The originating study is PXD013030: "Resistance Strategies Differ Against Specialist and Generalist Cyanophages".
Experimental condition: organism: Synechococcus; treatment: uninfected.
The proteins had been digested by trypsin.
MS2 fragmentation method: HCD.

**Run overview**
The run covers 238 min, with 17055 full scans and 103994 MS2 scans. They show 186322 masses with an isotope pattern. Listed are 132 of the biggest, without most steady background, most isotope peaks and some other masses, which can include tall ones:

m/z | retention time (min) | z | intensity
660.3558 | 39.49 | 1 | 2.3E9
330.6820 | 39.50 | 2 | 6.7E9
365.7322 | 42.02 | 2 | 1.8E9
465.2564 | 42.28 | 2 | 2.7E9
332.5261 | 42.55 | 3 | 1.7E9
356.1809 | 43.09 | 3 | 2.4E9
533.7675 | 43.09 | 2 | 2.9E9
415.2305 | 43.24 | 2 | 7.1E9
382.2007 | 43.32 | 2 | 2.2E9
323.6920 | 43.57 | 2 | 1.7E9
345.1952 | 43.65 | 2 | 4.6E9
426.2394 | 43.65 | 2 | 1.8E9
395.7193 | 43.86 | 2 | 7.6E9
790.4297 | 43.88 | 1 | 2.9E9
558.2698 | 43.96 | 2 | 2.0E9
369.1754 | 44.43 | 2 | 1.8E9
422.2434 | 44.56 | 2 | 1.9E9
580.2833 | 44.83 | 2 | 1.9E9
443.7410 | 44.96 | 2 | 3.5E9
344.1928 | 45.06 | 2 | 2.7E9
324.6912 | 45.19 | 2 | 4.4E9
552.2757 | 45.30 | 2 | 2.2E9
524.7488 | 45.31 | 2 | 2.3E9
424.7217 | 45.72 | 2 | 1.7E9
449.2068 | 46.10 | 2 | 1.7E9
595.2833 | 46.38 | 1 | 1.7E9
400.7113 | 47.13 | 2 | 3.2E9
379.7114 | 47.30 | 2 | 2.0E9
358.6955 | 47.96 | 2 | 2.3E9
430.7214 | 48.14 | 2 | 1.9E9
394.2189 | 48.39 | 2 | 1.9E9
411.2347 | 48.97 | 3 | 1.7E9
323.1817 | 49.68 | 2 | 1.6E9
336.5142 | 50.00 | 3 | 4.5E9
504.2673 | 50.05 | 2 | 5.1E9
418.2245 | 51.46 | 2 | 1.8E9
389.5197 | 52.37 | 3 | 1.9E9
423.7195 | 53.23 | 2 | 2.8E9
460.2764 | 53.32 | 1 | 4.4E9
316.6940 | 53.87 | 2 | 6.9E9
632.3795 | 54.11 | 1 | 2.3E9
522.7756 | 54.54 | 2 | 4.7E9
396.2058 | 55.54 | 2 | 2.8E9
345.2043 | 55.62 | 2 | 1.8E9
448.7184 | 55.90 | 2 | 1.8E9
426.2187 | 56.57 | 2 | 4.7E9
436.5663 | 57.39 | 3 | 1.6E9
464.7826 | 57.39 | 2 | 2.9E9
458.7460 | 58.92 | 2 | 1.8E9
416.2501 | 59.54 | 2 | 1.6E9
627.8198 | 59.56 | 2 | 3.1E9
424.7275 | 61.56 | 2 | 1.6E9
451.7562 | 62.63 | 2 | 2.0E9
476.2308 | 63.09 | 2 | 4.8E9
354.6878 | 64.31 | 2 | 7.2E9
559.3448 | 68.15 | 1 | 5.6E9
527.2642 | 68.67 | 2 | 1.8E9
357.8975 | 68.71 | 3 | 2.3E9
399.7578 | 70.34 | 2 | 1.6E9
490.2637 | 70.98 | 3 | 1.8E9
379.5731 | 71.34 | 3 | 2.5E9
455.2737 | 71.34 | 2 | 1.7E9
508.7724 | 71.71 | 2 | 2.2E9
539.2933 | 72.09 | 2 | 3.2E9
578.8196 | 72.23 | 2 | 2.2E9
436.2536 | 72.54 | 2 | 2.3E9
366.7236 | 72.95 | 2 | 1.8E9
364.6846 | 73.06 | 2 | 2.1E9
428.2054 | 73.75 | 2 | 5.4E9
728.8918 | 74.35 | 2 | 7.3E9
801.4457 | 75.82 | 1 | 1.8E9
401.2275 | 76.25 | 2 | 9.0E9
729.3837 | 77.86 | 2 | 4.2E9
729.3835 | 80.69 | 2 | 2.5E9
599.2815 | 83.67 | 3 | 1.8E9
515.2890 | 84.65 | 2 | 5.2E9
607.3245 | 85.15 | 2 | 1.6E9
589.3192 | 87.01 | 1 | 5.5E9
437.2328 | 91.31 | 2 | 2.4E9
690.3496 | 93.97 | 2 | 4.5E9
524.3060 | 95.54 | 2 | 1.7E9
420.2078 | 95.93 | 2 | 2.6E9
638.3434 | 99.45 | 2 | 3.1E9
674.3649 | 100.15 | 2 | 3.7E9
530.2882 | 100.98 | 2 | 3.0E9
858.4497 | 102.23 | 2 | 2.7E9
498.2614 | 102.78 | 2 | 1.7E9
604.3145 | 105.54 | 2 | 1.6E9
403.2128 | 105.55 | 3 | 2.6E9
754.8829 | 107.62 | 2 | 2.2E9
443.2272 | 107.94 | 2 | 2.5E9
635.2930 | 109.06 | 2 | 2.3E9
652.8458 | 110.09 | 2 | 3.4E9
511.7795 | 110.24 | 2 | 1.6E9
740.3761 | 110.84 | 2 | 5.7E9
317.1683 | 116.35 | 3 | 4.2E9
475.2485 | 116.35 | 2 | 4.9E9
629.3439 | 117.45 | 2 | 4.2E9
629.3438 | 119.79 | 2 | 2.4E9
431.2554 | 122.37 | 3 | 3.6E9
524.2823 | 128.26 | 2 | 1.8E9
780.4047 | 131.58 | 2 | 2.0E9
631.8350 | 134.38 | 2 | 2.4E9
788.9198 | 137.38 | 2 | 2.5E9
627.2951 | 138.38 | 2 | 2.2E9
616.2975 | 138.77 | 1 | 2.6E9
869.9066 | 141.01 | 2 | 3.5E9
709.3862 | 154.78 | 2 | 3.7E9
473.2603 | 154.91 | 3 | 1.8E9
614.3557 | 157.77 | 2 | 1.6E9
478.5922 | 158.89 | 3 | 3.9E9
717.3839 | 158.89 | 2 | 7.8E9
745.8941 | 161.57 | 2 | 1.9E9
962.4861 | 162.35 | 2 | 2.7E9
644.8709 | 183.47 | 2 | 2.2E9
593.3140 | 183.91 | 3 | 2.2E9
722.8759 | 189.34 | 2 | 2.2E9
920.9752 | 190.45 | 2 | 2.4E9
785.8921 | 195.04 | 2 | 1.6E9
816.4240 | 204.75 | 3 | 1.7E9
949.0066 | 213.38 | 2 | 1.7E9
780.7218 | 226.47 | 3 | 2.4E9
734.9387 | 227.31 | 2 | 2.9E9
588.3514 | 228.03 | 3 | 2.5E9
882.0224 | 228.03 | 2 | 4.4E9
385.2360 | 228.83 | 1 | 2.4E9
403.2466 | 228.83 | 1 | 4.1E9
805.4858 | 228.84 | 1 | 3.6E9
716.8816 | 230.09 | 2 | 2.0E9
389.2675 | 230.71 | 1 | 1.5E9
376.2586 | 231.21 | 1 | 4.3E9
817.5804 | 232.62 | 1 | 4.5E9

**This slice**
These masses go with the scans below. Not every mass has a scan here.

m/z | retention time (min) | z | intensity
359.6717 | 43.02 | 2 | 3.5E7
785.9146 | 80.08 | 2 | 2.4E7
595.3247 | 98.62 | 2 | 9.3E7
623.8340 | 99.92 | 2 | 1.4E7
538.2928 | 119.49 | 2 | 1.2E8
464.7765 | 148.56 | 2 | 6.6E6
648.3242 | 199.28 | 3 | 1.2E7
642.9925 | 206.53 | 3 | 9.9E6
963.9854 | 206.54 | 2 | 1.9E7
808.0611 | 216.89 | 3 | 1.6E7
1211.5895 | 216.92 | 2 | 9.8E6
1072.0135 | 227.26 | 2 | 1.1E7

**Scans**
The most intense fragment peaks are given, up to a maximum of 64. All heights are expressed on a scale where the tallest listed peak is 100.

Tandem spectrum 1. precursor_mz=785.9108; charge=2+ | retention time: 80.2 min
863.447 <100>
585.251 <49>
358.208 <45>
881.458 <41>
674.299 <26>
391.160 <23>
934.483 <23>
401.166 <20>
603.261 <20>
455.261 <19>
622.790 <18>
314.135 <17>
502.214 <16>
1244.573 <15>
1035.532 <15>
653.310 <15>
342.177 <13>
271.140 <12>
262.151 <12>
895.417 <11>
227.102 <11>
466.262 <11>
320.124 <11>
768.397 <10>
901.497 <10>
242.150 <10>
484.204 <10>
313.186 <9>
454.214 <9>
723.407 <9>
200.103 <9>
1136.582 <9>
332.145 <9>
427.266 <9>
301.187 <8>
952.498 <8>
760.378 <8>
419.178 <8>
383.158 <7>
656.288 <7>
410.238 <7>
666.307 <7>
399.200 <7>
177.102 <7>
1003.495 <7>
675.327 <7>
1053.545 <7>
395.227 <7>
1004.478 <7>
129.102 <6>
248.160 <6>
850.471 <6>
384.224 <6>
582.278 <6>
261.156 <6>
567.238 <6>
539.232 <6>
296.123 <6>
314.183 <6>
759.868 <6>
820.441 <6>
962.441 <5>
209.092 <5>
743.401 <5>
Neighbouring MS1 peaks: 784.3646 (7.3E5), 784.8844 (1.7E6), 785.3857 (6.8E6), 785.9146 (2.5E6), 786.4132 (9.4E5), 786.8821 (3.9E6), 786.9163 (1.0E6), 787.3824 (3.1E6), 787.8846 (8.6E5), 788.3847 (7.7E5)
Peak labels: no ion series assigned
Peptide: no confident match

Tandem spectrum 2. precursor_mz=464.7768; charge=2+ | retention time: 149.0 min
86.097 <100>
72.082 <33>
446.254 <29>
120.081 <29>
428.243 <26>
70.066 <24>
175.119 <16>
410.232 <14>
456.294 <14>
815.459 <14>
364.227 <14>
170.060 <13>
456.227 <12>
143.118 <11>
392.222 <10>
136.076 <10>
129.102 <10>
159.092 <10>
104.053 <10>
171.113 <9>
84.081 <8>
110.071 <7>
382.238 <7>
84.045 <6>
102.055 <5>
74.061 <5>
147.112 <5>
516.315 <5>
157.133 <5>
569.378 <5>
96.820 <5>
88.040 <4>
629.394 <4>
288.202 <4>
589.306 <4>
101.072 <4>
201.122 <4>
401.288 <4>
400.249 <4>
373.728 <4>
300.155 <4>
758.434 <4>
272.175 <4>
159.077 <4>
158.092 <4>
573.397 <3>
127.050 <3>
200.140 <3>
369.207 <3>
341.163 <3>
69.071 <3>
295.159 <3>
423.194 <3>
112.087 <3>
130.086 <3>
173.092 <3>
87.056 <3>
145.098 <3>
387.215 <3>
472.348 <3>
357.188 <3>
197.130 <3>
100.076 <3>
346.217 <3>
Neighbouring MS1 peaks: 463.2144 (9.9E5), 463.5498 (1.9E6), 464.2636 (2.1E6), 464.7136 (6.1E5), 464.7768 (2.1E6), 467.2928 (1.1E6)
Peak labels: imm E-H2O (84.045), imm L/I (86.097), imm D (88.040), imm E (102.055), imm R-NH3 (112.087), a2 (143.118), y1-NH3 (158.092), b2 (171.113), y1 (175.119), y2 (288.202), b3 (300.155), y3 (401.288), y4 (516.315), y5 (629.394), y6 (758.434), y7 (815.459)
Peptide: IGELDLLR (0.98)

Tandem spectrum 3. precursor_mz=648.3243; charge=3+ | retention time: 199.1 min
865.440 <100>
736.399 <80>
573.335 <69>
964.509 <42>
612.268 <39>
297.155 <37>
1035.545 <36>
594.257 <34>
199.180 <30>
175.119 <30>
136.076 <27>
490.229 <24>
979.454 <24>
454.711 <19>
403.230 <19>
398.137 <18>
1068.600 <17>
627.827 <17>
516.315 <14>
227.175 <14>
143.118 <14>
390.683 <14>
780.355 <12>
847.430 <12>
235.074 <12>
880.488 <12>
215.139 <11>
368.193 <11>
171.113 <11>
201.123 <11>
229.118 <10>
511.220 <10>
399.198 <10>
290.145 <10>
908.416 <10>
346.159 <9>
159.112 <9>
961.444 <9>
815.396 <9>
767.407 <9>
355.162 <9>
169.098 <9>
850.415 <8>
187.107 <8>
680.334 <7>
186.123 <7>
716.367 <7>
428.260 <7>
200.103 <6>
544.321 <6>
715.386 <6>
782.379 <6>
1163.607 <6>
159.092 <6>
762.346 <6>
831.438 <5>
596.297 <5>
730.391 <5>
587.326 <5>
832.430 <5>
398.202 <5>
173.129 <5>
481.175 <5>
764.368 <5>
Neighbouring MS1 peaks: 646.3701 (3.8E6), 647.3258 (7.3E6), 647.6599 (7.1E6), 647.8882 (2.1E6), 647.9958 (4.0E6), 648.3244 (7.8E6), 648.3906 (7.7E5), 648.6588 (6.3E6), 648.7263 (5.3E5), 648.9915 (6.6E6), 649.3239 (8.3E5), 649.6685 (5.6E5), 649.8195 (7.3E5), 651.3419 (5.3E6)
Peak labels: imm Y (136.076), internal AV-CO (143.118), internal PA (169.098), internal AV (171.113), y1 (175.119), internal LI-CO (199.180), internal AQ (200.103), internal VE-CO (201.123), internal LT (215.139), internal LI (227.175), internal VE (229.118), b2 (235.074), y2 (290.145), internal PAQ (297.155), internal PAQA (368.193), b3 (398.137), internal TPAQ (398.202), y3 (403.230), b4 (511.220), y4 (516.315), y5 (573.335), b5-H2O (594.257), b5 (612.268), y6 (736.399), b7-H2O (762.346), b7 (780.355), y7-H2O (847.430), y7 (865.440), b8 (908.416), b9-H2O (961.444), y8 (964.509), b9 (979.454), y9 (1035.545), y10 (1163.607)
Peptide: M[Oxidation]SYLTPAQAVEYGLIDR (0.99)

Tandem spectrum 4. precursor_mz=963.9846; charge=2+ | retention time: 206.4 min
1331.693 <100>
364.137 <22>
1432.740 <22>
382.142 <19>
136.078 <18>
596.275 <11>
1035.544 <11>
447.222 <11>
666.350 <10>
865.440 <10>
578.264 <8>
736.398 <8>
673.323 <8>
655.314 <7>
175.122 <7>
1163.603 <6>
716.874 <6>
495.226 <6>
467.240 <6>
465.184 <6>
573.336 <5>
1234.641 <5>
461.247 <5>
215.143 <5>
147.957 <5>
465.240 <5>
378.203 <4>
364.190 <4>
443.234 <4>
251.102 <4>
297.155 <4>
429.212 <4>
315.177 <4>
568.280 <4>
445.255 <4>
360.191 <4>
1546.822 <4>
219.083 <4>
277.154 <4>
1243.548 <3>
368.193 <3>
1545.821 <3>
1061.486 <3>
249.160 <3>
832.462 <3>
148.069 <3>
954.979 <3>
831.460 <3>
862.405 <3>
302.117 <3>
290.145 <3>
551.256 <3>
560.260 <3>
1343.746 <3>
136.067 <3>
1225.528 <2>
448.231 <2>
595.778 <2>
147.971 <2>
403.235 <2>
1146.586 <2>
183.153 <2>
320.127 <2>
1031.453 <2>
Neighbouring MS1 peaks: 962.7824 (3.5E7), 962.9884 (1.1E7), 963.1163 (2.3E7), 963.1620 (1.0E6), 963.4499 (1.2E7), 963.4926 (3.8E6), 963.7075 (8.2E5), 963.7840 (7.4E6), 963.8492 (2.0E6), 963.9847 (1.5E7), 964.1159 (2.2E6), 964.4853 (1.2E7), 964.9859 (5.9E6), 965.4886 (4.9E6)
Compared with scan 3, this peptide measures about 16.00 Da lighter. The peaks in common include that scan's y2, y5, y6, y7, y9 and y10. Shifted by that mass: that scan's b3 to 382.142, b4 to 495.226, b5 to 596.275.
Peak labels: internal YL-CO (249.160), internal SY (251.102), internal YL (277.154), y2 (290.145), internal PAQ (297.155), internal YLT-H2O (360.191), internal PAQA (368.193), internal YLT (378.203), b3 (382.142), b4 (495.226), a5 (568.280), y5 (573.336), b5-H2O (578.264), b5 (596.275), y12(2+) (666.350), y13(2+) (716.874), y6 (736.398), y7 (865.440), prec-H2O(2+) (954.979), y9 (1035.544), y10-NH3 (1146.586), y10 (1163.603), y11 (1234.641), y12 (1331.693), y13 (1432.740), y14 (1545.821), y14 13C (1546.822)
Peptide: MSYLTPAQAVEYGLIDR (0.99)

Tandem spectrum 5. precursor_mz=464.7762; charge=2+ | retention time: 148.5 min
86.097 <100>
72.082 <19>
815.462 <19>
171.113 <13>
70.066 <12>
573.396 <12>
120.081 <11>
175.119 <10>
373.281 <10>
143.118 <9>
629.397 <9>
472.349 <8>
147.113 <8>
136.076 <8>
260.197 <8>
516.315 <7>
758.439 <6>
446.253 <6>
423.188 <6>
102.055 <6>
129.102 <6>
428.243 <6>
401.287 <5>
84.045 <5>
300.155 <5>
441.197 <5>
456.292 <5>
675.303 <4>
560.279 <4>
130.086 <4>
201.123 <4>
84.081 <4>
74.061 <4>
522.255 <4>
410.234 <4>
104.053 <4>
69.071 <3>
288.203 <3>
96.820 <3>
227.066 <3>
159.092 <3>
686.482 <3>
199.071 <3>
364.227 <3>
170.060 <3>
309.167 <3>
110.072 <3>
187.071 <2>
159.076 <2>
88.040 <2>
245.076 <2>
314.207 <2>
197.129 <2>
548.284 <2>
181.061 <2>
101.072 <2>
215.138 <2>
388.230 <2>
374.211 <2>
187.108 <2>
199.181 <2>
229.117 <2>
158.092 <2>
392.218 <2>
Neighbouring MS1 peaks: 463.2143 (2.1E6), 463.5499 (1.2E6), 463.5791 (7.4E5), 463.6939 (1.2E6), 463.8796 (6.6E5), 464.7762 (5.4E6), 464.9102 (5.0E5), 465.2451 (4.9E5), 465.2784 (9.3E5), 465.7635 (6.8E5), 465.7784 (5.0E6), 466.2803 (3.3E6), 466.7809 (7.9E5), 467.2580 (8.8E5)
Same precursor as scan 2 and at about the same time. Recurring here: that scan's b3, y1, y2, y3, y4, y5, y6 and y7.
Peak labels: imm E-H2O (84.045), imm L/I (86.097), imm D (88.040), imm E (102.055), a2 (143.118), y1-NH3 (158.092), internal GE-CO (159.076), b2 (171.113), y1 (175.119), internal GE (187.071), internal LD-CO (201.123), internal LD (229.117), y2 (288.203), b3 (300.155), y3 (401.287), y4 (516.315), y5 (629.397), y6 (758.439), y7 (815.462)
Peptide: IGELDLLR (0.99)

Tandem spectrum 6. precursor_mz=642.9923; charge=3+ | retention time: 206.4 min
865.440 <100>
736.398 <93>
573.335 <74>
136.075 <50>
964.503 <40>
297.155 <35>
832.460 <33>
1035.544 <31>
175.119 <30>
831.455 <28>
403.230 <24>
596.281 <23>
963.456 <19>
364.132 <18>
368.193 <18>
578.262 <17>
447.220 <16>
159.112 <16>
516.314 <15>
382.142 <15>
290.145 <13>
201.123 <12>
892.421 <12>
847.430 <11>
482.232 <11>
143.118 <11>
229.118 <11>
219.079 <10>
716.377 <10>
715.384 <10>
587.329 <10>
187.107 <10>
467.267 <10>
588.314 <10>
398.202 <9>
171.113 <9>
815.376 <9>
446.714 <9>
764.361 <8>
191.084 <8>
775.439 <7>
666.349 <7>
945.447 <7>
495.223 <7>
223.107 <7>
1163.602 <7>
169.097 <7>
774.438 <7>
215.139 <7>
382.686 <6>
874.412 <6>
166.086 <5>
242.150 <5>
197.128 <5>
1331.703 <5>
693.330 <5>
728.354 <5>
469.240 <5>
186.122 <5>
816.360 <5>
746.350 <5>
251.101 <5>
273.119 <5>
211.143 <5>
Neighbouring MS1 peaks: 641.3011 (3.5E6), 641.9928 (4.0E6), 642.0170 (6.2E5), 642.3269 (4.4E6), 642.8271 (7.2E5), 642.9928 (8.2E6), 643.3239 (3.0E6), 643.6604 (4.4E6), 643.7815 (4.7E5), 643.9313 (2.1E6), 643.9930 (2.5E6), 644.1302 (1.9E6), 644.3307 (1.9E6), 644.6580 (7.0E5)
Same neutral mass as scan 4, in a different charge state and at about the same time. Recurring here: that scan's y2, y5, y6, y7, y9, y10, y12 and y12(2+).
Peak labels: imm Y (136.075), internal AV-CO (143.118), internal PA (169.097), internal AV (171.113), y1 (175.119), a2 (191.084), internal LT-H2O (197.128), internal VE-CO (201.123), internal LT (215.139), b2 (219.079), internal SY-CO (223.107), internal VE (229.118), internal SY (251.101), y2-NH3 (273.119), y2 (290.145), internal PAQ (297.155), b3-H2O (364.132), internal PAQA (368.193), b3 (382.142), internal TPAQ (398.202), y3 (403.230), b4 (495.223), y4 (516.314), y5 (573.335), b5-H2O (578.262), y12(2+) (666.349), b6 (693.330), y6 (736.398), b7-H2O (746.350), b7 (764.361), y7-H2O (847.430), y7 (865.440), b8-H2O (874.412), b8 (892.421), b9-H2O (945.447), b9 (963.456), y8 (964.503), y9 (1035.544), y10 (1163.602), y12 (1331.703)
Peptide: MSYLTPAQAVEYGLIDR (0.99)

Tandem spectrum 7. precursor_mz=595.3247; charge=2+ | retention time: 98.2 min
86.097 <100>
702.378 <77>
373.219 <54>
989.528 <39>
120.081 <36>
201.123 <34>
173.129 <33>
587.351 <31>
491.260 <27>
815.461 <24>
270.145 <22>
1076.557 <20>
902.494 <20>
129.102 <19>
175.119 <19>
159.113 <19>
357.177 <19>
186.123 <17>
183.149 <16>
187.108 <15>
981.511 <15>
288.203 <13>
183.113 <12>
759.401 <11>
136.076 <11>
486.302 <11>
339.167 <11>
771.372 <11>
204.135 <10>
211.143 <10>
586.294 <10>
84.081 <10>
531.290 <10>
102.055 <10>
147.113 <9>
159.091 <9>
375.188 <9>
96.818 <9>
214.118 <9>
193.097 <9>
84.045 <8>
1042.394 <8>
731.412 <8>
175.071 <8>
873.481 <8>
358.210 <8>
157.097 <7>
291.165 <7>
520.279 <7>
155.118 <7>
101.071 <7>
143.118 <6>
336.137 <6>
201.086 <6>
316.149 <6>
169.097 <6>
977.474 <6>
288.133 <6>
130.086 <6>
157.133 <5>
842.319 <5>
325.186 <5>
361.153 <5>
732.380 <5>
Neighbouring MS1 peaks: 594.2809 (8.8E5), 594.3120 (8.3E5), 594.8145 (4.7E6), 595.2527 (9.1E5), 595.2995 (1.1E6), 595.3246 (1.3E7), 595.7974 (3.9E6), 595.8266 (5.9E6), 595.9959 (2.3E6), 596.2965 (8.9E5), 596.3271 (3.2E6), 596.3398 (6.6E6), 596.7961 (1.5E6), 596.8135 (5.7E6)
Peak labels: imm L/I (86.097), a2 (173.129), internal SS (175.071), y1 (175.119), b2-H2O (183.113), internal IP-CO (183.149), b2 (201.123), internal IP (211.143), b3-H2O (270.145), internal SID (316.149), b4-H2O (357.177), y3 (373.219), b4 (375.188), y4 (486.302), y5 (587.351), y6 (702.378), y7 (815.461), y8 (902.494), y9 (989.528), y10 (1076.557)
Peptide: LSSSIDTIPTR (0.99)

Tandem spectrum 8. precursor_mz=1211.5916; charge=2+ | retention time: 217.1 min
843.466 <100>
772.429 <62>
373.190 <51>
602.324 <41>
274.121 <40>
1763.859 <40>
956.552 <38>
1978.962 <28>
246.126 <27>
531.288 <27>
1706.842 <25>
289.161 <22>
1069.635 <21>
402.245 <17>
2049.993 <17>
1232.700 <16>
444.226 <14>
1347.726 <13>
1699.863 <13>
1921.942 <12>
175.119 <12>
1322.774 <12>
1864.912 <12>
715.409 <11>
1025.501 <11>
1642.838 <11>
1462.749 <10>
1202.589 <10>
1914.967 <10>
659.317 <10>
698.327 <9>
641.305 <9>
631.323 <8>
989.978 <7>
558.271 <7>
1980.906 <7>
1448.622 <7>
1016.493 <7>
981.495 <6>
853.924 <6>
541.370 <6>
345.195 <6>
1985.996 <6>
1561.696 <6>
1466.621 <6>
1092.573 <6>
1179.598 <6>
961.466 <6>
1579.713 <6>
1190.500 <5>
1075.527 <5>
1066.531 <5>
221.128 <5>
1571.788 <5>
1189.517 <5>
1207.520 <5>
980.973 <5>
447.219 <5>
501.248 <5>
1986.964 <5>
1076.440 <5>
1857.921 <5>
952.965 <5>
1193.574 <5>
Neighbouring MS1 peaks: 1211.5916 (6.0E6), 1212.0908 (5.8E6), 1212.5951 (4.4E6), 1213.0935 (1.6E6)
Peak labels: y1 (175.119), a2 (246.126), b2 (274.121), y2 (289.161), a3 (345.195), b3 (373.190), y3 (402.245), b4 (444.226), b5 (501.248), y4 (531.288), b6 (558.271), y5 (602.324), a7 (631.323), b7-H2O (641.305), b7 (659.317), b8-H2O (698.327), y6 (715.409), y7 (772.429), y8 (843.466), y15(2+) (853.924), y9 (956.552), y18(2+) (961.466), y19-H2O(2+) (980.973), y19(2+) (989.978), y20-H2O(2+) (1016.493), y20(2+) (1025.501), y10 (1069.635), prec-H2O(2+) (1202.589), y11 (1232.700), y12 (1347.726), b14-H2O (1448.622), y13 (1462.749), b14 (1466.621), b15-H2O (1561.696), b15 (1579.713), y15-CH4SO (1642.838), y16-CH4SO (1699.863), y15 (1706.842), y16 (1763.859), y18-CH4SO (1857.921), y17 (1864.912), y18 (1921.942), y19 (1978.962), y20-CH4SO (1985.996), y20 (2049.993)
Peptide: C[Carbamidomethyl]LVAGGTGPM[Oxidation]DDYLIAGLAEINR (0.95)

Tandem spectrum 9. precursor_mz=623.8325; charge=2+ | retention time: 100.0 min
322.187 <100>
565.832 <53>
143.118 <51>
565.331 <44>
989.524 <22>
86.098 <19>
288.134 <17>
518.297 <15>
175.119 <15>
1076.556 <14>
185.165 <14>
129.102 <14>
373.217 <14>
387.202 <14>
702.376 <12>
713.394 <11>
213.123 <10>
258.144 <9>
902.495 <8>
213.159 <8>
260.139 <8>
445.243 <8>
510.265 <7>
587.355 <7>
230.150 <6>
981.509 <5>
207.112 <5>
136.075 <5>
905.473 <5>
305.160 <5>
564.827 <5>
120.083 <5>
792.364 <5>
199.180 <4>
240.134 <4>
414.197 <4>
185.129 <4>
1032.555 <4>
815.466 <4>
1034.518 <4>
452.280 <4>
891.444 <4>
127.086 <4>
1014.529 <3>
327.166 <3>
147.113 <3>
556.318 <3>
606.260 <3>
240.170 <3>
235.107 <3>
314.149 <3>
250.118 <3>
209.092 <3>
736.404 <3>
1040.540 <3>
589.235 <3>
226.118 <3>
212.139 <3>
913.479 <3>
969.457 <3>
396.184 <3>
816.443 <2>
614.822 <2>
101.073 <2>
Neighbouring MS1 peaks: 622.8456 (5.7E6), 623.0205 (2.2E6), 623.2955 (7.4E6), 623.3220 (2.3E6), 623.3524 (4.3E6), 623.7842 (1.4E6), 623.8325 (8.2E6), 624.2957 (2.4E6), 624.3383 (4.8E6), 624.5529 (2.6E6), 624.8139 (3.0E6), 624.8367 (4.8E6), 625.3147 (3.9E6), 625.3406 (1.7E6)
Compared with scan 7, this peptide measures about 57.02 Da heavier. The peaks in common include that scan's y1, y3, y5, y6, y7, y8, y9 and y10. Shifted by that mass: scan 7's b2 to 258.144.
Peak labels: imm L/I (86.098), a1 (143.118), y1 (175.119), a2 (230.150), b2-H2O (240.134), b2 (258.144), b3-H2O (327.166), y3 (373.217), b4-H2O (414.197), y5 (587.355), y6 (702.376), y7 (815.466), y8 (902.495), y9 (989.524), y10 (1076.556)
Peptide: [Carbamidomethyl]-LSSSIDTIPTR (0.85)

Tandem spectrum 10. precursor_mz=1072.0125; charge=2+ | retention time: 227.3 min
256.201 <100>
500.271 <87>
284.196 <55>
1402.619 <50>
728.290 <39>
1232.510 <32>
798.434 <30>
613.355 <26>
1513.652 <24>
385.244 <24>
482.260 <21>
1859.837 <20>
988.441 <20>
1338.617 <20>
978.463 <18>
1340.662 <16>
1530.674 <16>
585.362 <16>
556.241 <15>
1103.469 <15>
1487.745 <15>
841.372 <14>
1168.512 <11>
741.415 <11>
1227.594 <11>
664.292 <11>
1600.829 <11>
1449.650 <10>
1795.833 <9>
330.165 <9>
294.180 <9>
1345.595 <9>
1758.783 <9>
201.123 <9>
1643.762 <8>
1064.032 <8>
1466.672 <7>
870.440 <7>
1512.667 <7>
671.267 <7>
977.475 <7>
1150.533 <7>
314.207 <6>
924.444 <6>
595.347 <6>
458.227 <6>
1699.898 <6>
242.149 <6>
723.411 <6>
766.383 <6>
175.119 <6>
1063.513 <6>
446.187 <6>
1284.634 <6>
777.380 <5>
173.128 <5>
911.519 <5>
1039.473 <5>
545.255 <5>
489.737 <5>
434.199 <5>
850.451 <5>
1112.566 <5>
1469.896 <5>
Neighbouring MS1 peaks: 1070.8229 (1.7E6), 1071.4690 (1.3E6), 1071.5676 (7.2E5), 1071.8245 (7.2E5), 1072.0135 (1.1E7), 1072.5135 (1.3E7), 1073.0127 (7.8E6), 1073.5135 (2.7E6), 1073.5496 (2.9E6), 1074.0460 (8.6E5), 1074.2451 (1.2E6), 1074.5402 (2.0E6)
Peak labels: internal IQ (242.149), a2 (256.201), b2 (284.196), y2 (294.180), internal LTD (330.165), b3 (385.244), internal TDIQ (458.227), b4-H2O (482.260), b4 (500.271), y4 (556.241), a5 (585.362), b5-H2O (595.347), b5 (613.355), y11-H2O(2+) (664.292), y5 (671.267), y6 (728.290), b6 (741.415), y7-CH4SO (777.380), b7 (798.434), y7 (841.372), b8 (911.519), y8-CH4SO (924.444), y8 (988.441), y9-CH4SO (1039.473), y9 (1103.469), y10-CH4SO (1168.512), y10 (1232.510), b11-H2O (1284.634), y12-CH4SO (1338.617), y11 (1345.595), y12 (1402.619), y13-CH4SO (1466.672), y13-H2O (1512.667), y13-NH3 (1513.652), y13 (1530.674), y14 (1643.762), y15 (1758.783), y16-CH4SO (1795.833), y16 (1859.837)
Peptide: [Carbamidomethyl]-ILTDIQGIEDFLGDM[Oxidation]DFK (0.65)

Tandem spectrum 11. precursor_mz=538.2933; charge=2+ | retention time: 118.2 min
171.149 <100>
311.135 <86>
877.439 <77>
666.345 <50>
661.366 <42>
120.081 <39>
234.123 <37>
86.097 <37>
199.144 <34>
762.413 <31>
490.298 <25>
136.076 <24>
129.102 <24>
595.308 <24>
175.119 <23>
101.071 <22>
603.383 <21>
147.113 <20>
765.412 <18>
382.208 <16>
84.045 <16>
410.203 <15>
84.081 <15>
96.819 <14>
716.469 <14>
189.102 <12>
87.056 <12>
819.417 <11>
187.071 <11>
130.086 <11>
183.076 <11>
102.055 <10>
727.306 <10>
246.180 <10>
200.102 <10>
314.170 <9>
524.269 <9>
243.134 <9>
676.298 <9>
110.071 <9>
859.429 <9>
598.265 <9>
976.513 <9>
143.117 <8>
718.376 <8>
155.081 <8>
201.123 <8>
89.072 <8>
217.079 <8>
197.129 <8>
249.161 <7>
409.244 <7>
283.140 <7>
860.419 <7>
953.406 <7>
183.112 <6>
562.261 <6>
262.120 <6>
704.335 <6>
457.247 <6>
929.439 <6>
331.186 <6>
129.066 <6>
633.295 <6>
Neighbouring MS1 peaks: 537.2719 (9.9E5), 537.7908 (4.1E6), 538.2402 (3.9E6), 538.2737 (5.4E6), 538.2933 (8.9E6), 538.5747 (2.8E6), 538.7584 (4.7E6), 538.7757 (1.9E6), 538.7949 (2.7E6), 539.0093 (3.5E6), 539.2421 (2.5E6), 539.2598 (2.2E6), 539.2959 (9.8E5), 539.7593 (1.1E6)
Peak labels: imm E-H2O (84.045), imm L/I (86.097), imm E (102.055), imm F (120.081), a2 (171.149), y1 (175.119), b2 (199.144), b3 (314.170), y5(2+) (331.186), y5 (661.366), y6 (762.413), y7-H2O (859.429), y7-NH3 (860.419), y7 (877.439), y8 (976.513)
Peptide: VVDTPEFIR (0.99)

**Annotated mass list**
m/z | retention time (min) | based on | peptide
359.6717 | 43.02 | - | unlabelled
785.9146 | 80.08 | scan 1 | unlabelled
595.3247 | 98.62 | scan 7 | LSSSIDTIPTR
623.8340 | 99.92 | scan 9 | [Carbamidomethyl]-LSSSIDTIPTR
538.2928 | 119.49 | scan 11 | VVDTPEFIR
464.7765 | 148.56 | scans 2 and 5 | IGELDLLR
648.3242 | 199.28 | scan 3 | M[Oxidation]SYLTPAQAVEYGLIDR
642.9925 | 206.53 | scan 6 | MSYLTPAQAVEYGLIDR
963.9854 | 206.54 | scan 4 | MSYLTPAQAVEYGLIDR
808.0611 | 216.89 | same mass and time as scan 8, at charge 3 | C[Carbamidomethyl]LVAGGTGPM[Oxidation]DDYLIAGLAEINR
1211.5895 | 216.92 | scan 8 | C[Carbamidomethyl]LVAGGTGPM[Oxidation]DDYLIAGLAEINR
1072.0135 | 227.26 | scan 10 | [Carbamidomethyl]-ILTDIQGIEDFLGDM[Oxidation]DFK (uncertain)